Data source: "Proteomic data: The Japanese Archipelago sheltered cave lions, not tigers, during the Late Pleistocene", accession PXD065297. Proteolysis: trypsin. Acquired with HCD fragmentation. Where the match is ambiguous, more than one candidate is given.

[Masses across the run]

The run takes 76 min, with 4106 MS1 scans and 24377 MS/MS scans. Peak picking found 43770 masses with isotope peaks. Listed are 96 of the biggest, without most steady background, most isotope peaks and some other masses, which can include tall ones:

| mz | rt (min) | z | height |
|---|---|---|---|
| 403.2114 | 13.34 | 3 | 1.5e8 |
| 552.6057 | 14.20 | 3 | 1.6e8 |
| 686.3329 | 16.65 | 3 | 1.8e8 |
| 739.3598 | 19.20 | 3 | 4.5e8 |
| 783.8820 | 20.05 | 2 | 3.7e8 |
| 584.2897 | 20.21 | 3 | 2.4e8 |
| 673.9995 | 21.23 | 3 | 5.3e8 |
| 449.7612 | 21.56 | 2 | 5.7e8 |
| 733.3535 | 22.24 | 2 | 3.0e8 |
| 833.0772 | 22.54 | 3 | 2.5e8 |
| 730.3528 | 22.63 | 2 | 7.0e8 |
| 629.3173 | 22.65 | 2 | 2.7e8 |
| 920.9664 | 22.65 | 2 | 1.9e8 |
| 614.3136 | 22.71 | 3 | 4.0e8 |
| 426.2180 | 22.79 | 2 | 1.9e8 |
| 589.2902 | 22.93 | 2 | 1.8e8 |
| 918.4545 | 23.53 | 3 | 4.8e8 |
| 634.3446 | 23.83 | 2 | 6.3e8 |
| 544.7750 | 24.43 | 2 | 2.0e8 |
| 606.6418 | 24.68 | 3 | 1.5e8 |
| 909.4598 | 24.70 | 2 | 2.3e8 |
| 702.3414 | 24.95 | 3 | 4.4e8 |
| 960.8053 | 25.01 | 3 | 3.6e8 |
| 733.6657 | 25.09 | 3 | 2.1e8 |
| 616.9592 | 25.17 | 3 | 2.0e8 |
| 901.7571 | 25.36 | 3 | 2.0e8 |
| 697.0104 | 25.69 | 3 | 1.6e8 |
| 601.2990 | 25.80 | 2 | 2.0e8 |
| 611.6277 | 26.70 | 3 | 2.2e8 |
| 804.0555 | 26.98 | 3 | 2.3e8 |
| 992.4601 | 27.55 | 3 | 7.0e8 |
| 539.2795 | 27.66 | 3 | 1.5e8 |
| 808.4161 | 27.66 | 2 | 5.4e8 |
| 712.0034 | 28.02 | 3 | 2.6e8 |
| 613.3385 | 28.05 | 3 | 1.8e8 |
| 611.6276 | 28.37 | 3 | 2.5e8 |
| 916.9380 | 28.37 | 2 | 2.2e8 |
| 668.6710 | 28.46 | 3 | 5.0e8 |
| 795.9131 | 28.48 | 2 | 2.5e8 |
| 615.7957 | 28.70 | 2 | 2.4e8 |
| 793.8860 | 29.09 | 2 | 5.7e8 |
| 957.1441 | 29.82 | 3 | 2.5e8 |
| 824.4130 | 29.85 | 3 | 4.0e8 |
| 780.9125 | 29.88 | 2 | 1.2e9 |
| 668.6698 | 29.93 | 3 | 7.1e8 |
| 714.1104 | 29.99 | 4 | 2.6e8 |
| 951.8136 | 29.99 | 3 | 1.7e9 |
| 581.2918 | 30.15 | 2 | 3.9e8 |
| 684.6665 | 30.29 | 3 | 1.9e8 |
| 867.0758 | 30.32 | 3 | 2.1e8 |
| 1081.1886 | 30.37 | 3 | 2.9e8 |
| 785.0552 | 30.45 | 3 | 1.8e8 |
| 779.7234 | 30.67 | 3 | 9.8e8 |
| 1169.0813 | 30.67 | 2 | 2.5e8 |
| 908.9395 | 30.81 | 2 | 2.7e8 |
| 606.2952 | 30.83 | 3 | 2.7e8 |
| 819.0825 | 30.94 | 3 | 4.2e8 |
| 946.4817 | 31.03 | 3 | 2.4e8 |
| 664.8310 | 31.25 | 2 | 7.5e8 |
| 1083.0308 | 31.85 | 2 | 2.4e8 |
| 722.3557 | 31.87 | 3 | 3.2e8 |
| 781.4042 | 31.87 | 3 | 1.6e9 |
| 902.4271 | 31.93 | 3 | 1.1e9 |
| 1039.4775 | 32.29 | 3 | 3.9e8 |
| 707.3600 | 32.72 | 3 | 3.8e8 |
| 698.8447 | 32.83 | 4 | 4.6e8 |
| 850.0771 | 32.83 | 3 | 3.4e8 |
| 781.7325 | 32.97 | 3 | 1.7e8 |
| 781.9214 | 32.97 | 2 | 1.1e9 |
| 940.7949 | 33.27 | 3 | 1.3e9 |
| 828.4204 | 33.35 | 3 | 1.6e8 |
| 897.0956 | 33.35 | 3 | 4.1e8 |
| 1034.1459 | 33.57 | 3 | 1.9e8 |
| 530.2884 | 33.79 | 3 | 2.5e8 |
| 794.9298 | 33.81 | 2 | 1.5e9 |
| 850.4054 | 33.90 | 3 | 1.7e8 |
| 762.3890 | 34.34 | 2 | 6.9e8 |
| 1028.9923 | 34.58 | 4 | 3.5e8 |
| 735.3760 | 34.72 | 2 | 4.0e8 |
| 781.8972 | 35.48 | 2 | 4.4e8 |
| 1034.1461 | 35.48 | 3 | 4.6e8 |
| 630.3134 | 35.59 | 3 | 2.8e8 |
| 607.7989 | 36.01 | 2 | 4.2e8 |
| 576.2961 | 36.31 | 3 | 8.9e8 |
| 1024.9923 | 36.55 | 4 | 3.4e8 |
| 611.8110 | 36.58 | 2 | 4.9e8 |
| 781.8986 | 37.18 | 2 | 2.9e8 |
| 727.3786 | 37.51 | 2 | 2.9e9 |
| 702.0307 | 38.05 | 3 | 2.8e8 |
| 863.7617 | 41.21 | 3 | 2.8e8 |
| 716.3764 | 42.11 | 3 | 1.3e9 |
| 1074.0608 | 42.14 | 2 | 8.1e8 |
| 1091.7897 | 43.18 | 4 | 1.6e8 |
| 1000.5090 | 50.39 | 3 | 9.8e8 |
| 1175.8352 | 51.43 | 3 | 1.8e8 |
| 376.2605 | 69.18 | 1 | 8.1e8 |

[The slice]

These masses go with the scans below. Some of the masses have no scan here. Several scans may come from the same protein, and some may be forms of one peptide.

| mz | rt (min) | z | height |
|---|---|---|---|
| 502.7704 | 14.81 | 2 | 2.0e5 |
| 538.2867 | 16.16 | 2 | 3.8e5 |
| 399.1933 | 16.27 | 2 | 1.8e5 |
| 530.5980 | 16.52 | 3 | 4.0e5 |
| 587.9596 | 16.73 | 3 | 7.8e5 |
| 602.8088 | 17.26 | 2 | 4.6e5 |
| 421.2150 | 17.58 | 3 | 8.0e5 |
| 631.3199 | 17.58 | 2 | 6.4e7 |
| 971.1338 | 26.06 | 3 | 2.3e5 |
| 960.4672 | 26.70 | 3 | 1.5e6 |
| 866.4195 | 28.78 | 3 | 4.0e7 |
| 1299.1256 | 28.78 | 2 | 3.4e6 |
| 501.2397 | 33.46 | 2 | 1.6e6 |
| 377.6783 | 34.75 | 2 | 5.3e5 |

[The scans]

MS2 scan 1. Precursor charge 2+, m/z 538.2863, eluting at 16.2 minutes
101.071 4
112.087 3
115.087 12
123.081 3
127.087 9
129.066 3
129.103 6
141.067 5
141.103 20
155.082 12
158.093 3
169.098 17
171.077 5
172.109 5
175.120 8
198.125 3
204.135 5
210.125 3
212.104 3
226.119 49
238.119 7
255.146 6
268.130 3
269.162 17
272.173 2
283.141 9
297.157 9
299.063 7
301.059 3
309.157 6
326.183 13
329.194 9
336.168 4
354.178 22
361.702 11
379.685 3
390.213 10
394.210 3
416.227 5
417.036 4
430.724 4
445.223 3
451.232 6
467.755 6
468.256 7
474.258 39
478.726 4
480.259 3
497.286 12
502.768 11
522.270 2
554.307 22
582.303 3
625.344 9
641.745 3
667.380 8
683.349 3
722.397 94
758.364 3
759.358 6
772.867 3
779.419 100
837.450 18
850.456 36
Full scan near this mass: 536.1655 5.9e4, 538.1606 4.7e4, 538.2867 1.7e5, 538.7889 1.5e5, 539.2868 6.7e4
Candidate sequences:
- AGPAGPAGPAGPR [very strong, 99%]
Fragment matches: 101.071 -> a2; 112.087 -> Imm-R-NH3; 127.087 -> internal GP-CO; 129.066 -> b2; 141.103 -> internal PA-CO; 155.082 -> internal GP; 158.093 -> y1-NH3; 169.098 -> internal PA; 175.120 -> y1; 198.125 -> a3; 226.119 -> b3; 255.146 -> y2-NH3; 269.162 -> a4; 272.173 -> y2; 283.141 -> internal GPAG; 297.157 -> b4; 326.183 -> a5; 329.194 -> y3; 336.168 -> b5-H2O; 354.178 -> b5; 361.702 -> y8^2; 390.213 -> y9^2; 394.210 -> internal PAGPA; 451.232 -> b6; 474.258 -> y11^2; 480.259 -> y5-NH3; 497.286 -> y5; 502.768 -> y12^2; 522.270 -> b7; 554.307 -> y6; 625.344 -> y7; 722.397 -> y8; 779.419 -> y9; 850.456 -> y10

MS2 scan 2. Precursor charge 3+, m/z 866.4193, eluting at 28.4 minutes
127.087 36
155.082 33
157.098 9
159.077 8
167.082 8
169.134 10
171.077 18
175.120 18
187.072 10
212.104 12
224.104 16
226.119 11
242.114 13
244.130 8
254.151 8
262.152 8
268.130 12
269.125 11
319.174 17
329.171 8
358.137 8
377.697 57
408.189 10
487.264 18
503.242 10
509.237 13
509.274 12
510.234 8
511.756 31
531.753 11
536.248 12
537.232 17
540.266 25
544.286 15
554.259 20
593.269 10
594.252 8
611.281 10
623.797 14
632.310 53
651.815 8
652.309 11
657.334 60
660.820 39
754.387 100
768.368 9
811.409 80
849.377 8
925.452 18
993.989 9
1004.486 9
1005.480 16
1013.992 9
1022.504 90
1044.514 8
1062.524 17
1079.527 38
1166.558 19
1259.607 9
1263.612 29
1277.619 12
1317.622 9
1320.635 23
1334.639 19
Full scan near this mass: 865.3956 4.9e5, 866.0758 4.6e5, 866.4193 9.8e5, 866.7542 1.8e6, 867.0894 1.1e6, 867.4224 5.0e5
Candidate sequences:
- GENGPVGPTGPVGSAGPSGPNGPP[Oxidation]GPAGSR [strong, 90%]
Fragment matches: 127.087 -> internal GP-CO; 155.082 -> internal GP; 157.098 -> internal VG; 159.077 -> a2; 171.077 -> internal P[Oxidation]G; 175.120 -> y1; 187.072 -> b2; 212.104 -> internal PN; 224.104 -> internal GPS-H2O; 226.119 -> internal AGP; 242.114 -> internal GPS; 244.130 -> internal VGS; 254.151 -> internal GPV; 262.152 -> y2; 268.130 -> internal GPP[Oxidation]; 269.125 -> internal NGP; 319.174 -> y3; 329.171 -> y7^2; 358.137 -> b4; 377.697 -> y8^2; 487.264 -> y5; 503.242 -> y11-NH3^2; 509.274 -> internal PVGPTG; 510.234 -> internal PSGPNG; 511.756 -> y11^2; 531.753 -> y12-NH3^2; 536.248 -> b6-H2O; 537.232 -> b6-NH3; 540.266 -> y12^2; 544.286 -> y6; 554.259 -> b6; 593.269 -> b7-H2O; 594.252 -> b7-NH3; 611.281 -> b7; 623.797 -> y14-NH3^2; 632.310 -> y14^2; 651.815 -> y15-H2O^2; 652.309 -> y15-NH3^2; 657.334 -> y7; 660.820 -> y15^2; 754.387 -> y8; 768.368 -> y18^2; 811.409 -> y9; 849.377 -> b10-NH3; 925.452 -> y10; 993.989 -> y23^2; 1004.486 -> y11-H2O; 1005.480 -> y11-NH3; 1013.992 -> y24-NH3^2; 1022.504 -> y11; 1044.514 -> b12-H2O; 1062.524 -> b12; 1079.527 -> y12; 1166.558 -> y13; 1259.607 -> b15-H2O; 1263.612 -> y14; 1277.619 -> b15; 1317.622 -> b16-NH3; 1320.635 -> y15; 1334.639 -> b16

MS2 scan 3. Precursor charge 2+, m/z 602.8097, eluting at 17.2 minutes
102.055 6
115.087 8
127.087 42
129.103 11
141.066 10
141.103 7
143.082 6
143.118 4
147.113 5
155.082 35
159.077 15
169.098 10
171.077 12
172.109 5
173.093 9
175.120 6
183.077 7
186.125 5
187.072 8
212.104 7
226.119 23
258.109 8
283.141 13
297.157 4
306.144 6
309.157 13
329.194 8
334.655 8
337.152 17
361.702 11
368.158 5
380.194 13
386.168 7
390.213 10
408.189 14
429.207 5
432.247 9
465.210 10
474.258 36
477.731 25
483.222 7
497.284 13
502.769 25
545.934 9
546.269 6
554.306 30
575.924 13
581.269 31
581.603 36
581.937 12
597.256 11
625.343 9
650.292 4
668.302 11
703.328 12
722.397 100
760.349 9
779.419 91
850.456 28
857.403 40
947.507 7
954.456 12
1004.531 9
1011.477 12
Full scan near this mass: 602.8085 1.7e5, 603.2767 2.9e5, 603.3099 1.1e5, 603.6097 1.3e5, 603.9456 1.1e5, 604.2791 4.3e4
Compared with scan 1, this peptide measures about 129.05 Da heavier. The peaks in common include that scan's y7, y8, y8^2, y9, y9^2, y10, y11^2 and y12^2. Moved by the same mass: scan 1's b2 to 258.109 (b3 here), b5 to 483.222 (b6 here).
Candidate sequences:
- EAGPAGPAGPAGPR [very strong, 99%]
Fragment matches: 102.055 -> a1; 127.087 -> internal GP-CO; 141.103 -> internal PA-CO; 155.082 -> internal GP; 169.098 -> internal PA; 173.093 -> a2; 175.120 -> y1; 183.077 -> b2-H2O; 226.119 -> internal AGP; 258.109 -> b3; 283.141 -> internal GPAG; 297.157 -> internal AGPA; 329.194 -> y3; 337.152 -> b4-H2O; 361.702 -> y8^2; 390.213 -> y9^2; 408.189 -> b5-H2O; 465.210 -> b6-H2O; 474.258 -> y11^2; 483.222 -> b6; 497.284 -> y5; 502.769 -> y12^2; 554.306 -> y6; 625.343 -> y7; 722.397 -> y8; 779.419 -> y9; 850.456 -> y10; 947.507 -> y11; 1004.531 -> y12

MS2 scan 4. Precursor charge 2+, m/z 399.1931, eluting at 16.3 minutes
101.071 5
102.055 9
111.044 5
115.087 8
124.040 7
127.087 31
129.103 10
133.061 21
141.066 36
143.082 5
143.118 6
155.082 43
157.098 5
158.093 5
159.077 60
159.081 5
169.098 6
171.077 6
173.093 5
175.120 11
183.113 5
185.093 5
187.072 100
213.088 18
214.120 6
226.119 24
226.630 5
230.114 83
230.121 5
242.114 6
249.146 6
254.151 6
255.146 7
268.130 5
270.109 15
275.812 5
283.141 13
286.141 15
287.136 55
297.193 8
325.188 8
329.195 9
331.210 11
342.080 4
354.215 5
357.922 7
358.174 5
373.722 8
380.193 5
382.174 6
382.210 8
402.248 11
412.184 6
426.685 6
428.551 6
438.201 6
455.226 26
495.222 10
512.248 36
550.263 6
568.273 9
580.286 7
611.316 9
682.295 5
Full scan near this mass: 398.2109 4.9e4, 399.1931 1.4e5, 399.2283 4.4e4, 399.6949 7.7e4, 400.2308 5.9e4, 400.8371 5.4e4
Candidate sequences:
- GEVGPAGPN [very strong, 99%]
Fragment matches: 102.055 -> Imm-E; 127.087 -> internal GP-CO; 129.103 -> internal VG-CO; 133.061 -> y1; 155.082 -> internal GP; 157.098 -> internal VG; 159.077 -> a2; 169.098 -> internal PA; 187.072 -> b2; 213.088 -> y2-NH3; 226.119 -> internal GPA; 230.114 -> y2; 254.151 -> internal VGP; 268.130 -> b3-H2O; 270.109 -> y3-NH3; 283.141 -> internal GPAG; 286.141 -> b3; 287.136 -> y3; 325.188 -> internal VGPA; 358.174 -> y4; 438.201 -> y5-NH3; 455.226 -> y5; 495.222 -> y6-NH3; 512.248 -> y6; 550.263 -> b7-H2O; 568.273 -> b7; 611.316 -> y7

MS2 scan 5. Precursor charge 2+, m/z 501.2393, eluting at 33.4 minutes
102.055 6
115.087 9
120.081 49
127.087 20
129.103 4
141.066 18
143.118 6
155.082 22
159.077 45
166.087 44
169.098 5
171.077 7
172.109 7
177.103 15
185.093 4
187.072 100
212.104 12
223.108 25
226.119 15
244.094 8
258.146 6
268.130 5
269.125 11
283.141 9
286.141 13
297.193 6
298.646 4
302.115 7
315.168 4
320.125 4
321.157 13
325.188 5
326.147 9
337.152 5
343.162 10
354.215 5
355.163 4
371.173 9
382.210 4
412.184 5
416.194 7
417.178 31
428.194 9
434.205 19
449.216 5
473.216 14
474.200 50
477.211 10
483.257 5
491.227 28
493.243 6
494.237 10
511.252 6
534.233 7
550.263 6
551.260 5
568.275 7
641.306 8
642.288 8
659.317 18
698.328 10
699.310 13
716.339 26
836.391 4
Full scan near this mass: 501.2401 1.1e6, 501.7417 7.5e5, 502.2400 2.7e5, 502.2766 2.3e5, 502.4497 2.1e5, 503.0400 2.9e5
Relative to scan 4, this peptide measures about 204.09 Da heavier. Recurring here: that scan's b2, b3 and b7. Moved by the same mass: that scan's y1 to 337.152 (y3 here), y2 to 434.205 (y4 here), y3 to 491.227 (y5 here), y5 to 659.317 (y7 here), y6 to 716.339 (y8 here).
Candidate sequences:
- GEVGPAGPNGF [very strong, 99%]
Fragment matches: 102.055 -> Imm-E; 120.081 -> Imm-F; 127.087 -> internal GP-CO; 155.082 -> internal GP; 159.077 -> a2; 166.087 -> y1; 169.098 -> internal PA; 187.072 -> b2; 212.104 -> internal PN; 223.108 -> y2; 226.119 -> internal GPA; 258.146 -> a3; 268.130 -> b3-H2O; 269.125 -> internal GPN; 283.141 -> internal GPAG; 286.141 -> b3; 315.168 -> a4; 320.125 -> y3-NH3; 325.188 -> internal VGPA; 326.147 -> internal GPNG; 337.152 -> y3; 343.162 -> b4; 416.194 -> y4-H2O; 417.178 -> y4-NH3; 434.205 -> y4; 474.200 -> y5-NH3; 483.257 -> a6; 491.227 -> y5; 493.243 -> b6-H2O; 494.237 -> internal PAGPNG; 511.252 -> b6; 550.263 -> b7-H2O; 568.275 -> b7; 642.288 -> y7-NH3; 659.317 -> y7; 699.310 -> y8-NH3; 716.339 -> y8; 836.391 -> b10

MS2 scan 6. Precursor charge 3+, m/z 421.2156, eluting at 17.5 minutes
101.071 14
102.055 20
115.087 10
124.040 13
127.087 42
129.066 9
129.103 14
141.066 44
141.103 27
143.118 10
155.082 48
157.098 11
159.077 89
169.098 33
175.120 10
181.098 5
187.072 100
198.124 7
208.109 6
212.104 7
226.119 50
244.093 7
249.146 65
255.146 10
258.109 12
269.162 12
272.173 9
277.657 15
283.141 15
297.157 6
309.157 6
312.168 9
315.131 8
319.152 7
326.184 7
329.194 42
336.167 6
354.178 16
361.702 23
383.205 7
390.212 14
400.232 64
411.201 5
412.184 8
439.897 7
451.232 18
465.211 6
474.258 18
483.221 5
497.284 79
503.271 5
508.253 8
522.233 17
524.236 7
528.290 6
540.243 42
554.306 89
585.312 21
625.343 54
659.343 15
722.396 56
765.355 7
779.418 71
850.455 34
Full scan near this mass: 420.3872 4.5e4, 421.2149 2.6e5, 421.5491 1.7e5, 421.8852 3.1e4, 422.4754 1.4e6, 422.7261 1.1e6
Relative to scan 3, the neutral mass is about 57.02 Da heavier. Shared peaks include that scan's y6, y7, y8, y8^2, y9, y9^2, y10 and y11^2. Shifted by that mass: scan 3's b3 to 315.131 (b4 here), b6 to 540.243 (b7 here).
Candidate sequences:
- GEAGPAGPAGPAGPR [very strong, 99%]
Fragment matches: 101.071 -> internal AG-CO; 102.055 -> Imm-E; 127.087 -> internal GP-CO; 129.066 -> internal AG; 141.103 -> internal PA-CO; 155.082 -> internal GP; 159.077 -> a2; 169.098 -> internal PA; 175.120 -> y1; 187.072 -> b2; 226.119 -> internal AGP; 249.146 -> y5^2; 255.146 -> y2-NH3; 258.109 -> b3; 272.173 -> y2; 277.657 -> y6^2; 283.141 -> internal GPAG; 297.157 -> internal AGPA; 312.168 -> y3-NH3; 315.131 -> b4; 329.194 -> y3; 361.702 -> y8^2; 383.205 -> y4-NH3; 390.212 -> y9^2; 400.232 -> y4; 412.184 -> b5; 451.232 -> internal PAGPAG; 465.211 -> b6-H2O; 474.258 -> y11^2; 483.221 -> b6; 497.284 -> y5; 522.233 -> b7-H2O; 540.243 -> b7; 554.306 -> y6; 625.343 -> y7; 722.396 -> y8; 765.355 -> b10; 779.418 -> y9; 850.455 -> y10

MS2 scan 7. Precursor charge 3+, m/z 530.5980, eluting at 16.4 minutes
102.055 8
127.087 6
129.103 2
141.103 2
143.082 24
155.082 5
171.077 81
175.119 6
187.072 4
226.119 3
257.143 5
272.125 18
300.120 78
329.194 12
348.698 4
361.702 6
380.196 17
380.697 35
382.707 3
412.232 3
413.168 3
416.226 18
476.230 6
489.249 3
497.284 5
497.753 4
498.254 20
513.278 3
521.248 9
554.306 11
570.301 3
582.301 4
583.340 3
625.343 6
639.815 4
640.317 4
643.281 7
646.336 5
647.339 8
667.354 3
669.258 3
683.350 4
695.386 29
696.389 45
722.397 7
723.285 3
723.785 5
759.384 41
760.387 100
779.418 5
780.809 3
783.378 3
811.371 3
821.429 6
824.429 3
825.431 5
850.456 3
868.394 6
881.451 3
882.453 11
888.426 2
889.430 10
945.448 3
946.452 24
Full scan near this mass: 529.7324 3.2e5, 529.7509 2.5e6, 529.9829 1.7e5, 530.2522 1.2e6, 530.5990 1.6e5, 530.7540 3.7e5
Relative to scan 6, this peptide measures about 328.15 Da heavier. Shared peaks include that scan's y3, y5, y6, y7, y8, y8^2, y9 and y10. Shifted by that mass: that scan's b4 to 643.281 (b7 here), b6 to 811.371 (b9 here), b7 to 868.394 (b10 here).
Candidate sequences:
- GDRGEAGPAGPAGPAGPR [strong, 90%]
Fragment matches: 102.055 -> Imm-E; 175.119 -> y1; 329.194 -> y3; 361.702 -> y8^2; 497.284 -> y5; 554.306 -> y6; 625.343 -> y7; 643.281 -> b7; 722.397 -> y8; 779.418 -> y9; 783.378 -> a9; 811.371 -> b9; 850.456 -> y10; 868.394 -> b10

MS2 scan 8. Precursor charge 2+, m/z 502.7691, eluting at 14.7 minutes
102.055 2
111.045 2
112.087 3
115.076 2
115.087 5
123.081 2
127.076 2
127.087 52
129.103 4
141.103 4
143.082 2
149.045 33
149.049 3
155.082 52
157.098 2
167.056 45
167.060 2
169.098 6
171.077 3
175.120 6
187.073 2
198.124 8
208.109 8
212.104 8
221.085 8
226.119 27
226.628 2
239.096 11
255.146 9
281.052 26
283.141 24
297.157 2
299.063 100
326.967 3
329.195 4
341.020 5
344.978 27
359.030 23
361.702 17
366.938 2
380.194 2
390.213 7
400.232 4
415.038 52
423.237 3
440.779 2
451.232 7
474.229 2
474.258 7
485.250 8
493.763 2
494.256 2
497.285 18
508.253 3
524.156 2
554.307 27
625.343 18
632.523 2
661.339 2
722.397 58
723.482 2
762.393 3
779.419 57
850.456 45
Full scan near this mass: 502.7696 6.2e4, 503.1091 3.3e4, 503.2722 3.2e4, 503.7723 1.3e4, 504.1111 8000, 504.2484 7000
Compared with scan 1, this peptide measures about 71.03 Da lighter. Recurring here: that scan's y6, y7, y8, y8^2, y9, y9^2, y10 and y11^2. Moved by the same mass: that scan's b3 to 155.082 (b2 here), b4 to 226.119 (b3 here), b5 to 283.141 (b4 here), b6 to 380.194 (b5 here), b7 to 451.232 (b6 here).
Candidate sequences:
- GPAGPAGPAGPR [very strong, 99%]
Fragment matches: 112.087 -> Imm-R-NH3; 127.087 -> a2; 141.103 -> internal PA-CO; 155.082 -> b2; 169.098 -> internal PA; 175.120 -> y1; 198.124 -> a3; 208.109 -> b3-H2O; 226.119 -> b3; 255.146 -> y2-NH3; 283.141 -> b4; 297.157 -> internal AGPA; 329.195 -> y3; 361.702 -> y8^2; 380.194 -> b5; 390.213 -> y9^2; 400.232 -> y4; 423.237 -> a6; 451.232 -> b6; 474.258 -> y11^2; 493.763 -> parent-H2O^2; 494.256 -> parent-NH3^2; 497.285 -> y5; 508.253 -> b7; 554.307 -> y6; 625.343 -> y7; 722.397 -> y8; 762.393 -> y9-NH3; 779.419 -> y9; 850.456 -> y10

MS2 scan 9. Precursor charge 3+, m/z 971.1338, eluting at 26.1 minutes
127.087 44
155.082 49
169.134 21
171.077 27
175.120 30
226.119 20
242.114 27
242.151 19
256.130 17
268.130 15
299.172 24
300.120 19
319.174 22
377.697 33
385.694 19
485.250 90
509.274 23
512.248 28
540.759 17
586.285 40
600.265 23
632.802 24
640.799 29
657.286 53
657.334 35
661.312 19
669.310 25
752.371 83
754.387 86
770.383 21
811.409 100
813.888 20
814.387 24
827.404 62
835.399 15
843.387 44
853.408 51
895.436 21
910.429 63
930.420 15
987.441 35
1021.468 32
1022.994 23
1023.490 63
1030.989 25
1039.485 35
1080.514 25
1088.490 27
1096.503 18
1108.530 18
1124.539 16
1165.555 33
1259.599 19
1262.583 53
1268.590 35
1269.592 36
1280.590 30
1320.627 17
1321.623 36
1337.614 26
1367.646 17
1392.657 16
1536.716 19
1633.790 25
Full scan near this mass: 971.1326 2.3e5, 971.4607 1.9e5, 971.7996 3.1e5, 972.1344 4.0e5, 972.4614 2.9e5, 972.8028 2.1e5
Candidate sequences: not identified

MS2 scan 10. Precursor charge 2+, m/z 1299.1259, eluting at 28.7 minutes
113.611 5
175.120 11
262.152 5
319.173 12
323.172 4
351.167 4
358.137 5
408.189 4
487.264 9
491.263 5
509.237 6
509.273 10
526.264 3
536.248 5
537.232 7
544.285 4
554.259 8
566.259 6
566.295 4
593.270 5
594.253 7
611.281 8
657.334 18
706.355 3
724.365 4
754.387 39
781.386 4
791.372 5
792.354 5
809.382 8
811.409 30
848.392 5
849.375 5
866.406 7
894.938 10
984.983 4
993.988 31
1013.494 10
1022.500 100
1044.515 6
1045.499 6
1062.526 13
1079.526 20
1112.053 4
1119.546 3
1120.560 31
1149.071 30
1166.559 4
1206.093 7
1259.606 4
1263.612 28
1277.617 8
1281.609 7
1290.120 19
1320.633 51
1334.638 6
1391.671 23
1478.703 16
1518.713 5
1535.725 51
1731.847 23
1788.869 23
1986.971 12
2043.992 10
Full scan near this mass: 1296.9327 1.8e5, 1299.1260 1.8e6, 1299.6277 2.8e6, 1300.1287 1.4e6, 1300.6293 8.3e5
The same neutral mass as scan 2, in a different charge state and at about the same time. Recurring here: scan 2's y8, y9, y11, y12, y13, y14, y15 and y23^2.
Candidate sequences:
- GENGPVGPTGPVGSAGPSGPNGPP[Oxidation]GPAGSR [strong, 90%]
Fragment matches: 175.120 -> y1; 262.152 -> y2; 319.173 -> y3; 358.137 -> b4; 487.264 -> y5; 509.273 -> internal PVGPTG; 526.264 -> a6; 536.248 -> b6-H2O; 537.232 -> b6-NH3; 544.285 -> y6; 554.259 -> b6; 593.270 -> b7-H2O; 594.253 -> b7-NH3; 611.281 -> b7; 657.334 -> y7; 754.387 -> y8; 781.386 -> a9; 791.372 -> b9-H2O; 792.354 -> b9-NH3; 809.382 -> b9; 811.409 -> y9; 848.392 -> b10-H2O; 849.375 -> b10-NH3; 866.406 -> b10; 894.938 -> y21^2; 984.983 -> y23-H2O^2; 993.988 -> y23^2; 1013.494 -> y24-H2O^2; 1022.500 -> y11; 1044.515 -> b12-H2O; 1045.499 -> b12-NH3; 1062.526 -> b12; 1079.526 -> y12; 1112.053 -> y26-NH3^2; 1119.546 -> b13; 1120.560 -> y26^2; 1149.071 -> y27^2; 1166.559 -> y13; 1206.093 -> y28^2; 1259.606 -> b15-H2O; 1263.612 -> y14; 1277.617 -> b15; 1290.120 -> parent-H2O^2; 1320.633 -> y15; 1334.638 -> b16; 1391.671 -> y16; 1478.703 -> y17; 1518.713 -> b18; 1535.725 -> y18; 1731.847 -> y20; 1788.869 -> y21; 1986.971 -> y23; 2043.992 -> y24

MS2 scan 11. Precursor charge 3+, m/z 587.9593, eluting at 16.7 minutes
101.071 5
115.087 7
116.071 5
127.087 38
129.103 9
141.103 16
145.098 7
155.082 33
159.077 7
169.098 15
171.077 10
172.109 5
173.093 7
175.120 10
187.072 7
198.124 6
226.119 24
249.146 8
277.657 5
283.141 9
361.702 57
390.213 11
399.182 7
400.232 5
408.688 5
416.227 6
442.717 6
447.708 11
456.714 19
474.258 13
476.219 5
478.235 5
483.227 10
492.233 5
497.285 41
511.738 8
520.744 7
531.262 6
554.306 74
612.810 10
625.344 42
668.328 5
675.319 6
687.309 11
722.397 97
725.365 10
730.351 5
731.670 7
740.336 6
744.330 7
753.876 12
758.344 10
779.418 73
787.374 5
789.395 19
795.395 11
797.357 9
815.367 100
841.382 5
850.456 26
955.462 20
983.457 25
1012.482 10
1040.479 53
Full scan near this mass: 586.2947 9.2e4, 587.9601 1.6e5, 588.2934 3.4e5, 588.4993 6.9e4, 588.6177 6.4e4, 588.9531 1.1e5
Against scan 7, this peptide measures about 172.08 Da heavier. Shared peaks include scan 7's y1, y5, y6, y7, y8, y8^2, y9 and y10. Shifted by that mass: scan 7's b7 to 815.367 (b9 here), b9 to 983.457 (b11 here), b10 to 1040.479 (b12 here).
Candidate sequences:
- ATGDRGEAGPAGPAGPAGPR [very strong, 99%]
Fragment matches: 141.103 -> internal PA-CO; 145.098 -> a2; 155.082 -> b2-H2O; 159.077 -> internal TG; 169.098 -> internal PA; 173.093 -> b2; 175.120 -> y1; 187.072 -> internal GE; 226.119 -> internal AGP; 249.146 -> y5^2; 277.657 -> y6^2; 283.141 -> internal GPAG; 361.702 -> y8^2; 390.213 -> y9^2; 399.182 -> b9-H2O^2; 400.232 -> y4; 447.708 -> b10-H2O^2; 456.714 -> b10^2; 474.258 -> y11^2; 492.233 -> b11^2; 497.285 -> y5; 511.738 -> b12-H2O^2; 520.744 -> b12^2; 554.306 -> y6; 625.344 -> y7; 687.309 -> b7; 722.397 -> y8; 730.351 -> a8; 740.336 -> b8-H2O; 758.344 -> b8; 779.418 -> y9; 787.374 -> a9; 795.395 -> y18^2; 797.357 -> b9-H2O; 815.367 -> b9; 850.456 -> y10; 955.462 -> a11; 983.457 -> b11; 1012.482 -> a12; 1040.479 -> b12

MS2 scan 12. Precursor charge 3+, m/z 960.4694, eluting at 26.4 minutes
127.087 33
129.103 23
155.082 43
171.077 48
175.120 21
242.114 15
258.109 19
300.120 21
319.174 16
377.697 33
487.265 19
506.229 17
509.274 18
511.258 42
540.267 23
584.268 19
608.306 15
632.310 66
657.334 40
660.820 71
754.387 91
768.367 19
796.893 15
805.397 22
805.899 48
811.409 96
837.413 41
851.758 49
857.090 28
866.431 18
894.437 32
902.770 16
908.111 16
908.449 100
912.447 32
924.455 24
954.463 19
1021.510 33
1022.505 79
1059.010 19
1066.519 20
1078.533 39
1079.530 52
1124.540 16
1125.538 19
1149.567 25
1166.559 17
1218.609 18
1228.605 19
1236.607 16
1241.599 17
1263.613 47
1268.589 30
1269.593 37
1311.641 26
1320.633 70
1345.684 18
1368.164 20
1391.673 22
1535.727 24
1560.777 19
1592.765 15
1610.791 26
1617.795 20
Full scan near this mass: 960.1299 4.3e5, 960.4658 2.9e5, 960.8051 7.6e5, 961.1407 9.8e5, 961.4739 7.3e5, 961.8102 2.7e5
Candidate sequences:
- GPKGENGPVGPTGPVGSAGPSGPNGPP[Oxidation]GPAGSR [weak, 40%]
Fragment matches: 127.087 -> a2; 155.082 -> b2; 171.077 -> internal P[Oxidation]G; 175.120 -> y1; 242.114 -> internal GPS; 319.174 -> y3; 377.697 -> y8^2; 487.265 -> y5; 509.274 -> internal PVGPTG; 540.267 -> y12^2; 632.310 -> y14^2; 657.334 -> y7; 660.820 -> y15^2; 754.387 -> y8; 768.367 -> y18^2; 811.409 -> y9; 866.431 -> y20^2; 1022.505 -> y11; 1079.530 -> y12; 1166.559 -> y13; 1228.605 -> b14-NH3; 1236.607 -> b29-H2O^2; 1263.613 -> y14; 1320.633 -> y15; 1391.673 -> y16; 1535.727 -> y18

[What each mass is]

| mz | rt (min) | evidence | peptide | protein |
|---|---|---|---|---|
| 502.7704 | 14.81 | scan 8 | GPAGPAGPAGPR | COL1A2 |
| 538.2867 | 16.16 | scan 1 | AGPAGPAGPAGPR | COL1A2 |
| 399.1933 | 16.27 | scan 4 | GEVGPAGPN | COL1A2 |
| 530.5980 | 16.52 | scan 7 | GDRGEAGPAGPAGPAGPR | COL1A2 |
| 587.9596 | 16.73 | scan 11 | ATGDRGEAGPAGPAGPAGPR | COL1A2 |
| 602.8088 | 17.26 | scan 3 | EAGPAGPAGPAGPR | COL1A2 |
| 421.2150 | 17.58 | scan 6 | GEAGPAGPAGPAGPR | COL1A2 |
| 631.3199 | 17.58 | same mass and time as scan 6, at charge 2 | GEAGPAGPAGPAGPR | COL1A2 |
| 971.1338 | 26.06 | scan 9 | unassigned | - |
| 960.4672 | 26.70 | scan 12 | GPKGENGPVGPTGPVGSAGPSGPNGPP[Oxidation]GPAGSR (only a guess) | COL1A2, if the peptide is right |
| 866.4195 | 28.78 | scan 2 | GENGPVGPTGPVGSAGPSGPNGPP[Oxidation]GPAGSR | COL1A2 |
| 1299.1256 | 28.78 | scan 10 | GENGPVGPTGPVGSAGPSGPNGPP[Oxidation]GPAGSR | COL1A2 |
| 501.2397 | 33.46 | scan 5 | GEVGPAGPNGF | COL1A2 |
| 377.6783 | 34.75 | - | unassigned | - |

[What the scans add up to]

- Scans 1, 2, 3, 4, 5, 6, 7, 8, 10 and 11: 9 peptides of Collagen type I alpha 2 chain (COL1A2, A0A8C8XMR9, Panthera leo). These scans cover residues 690-709, 716-726 and 749-778 of its 1367 residues. Scan 12 may belong here too.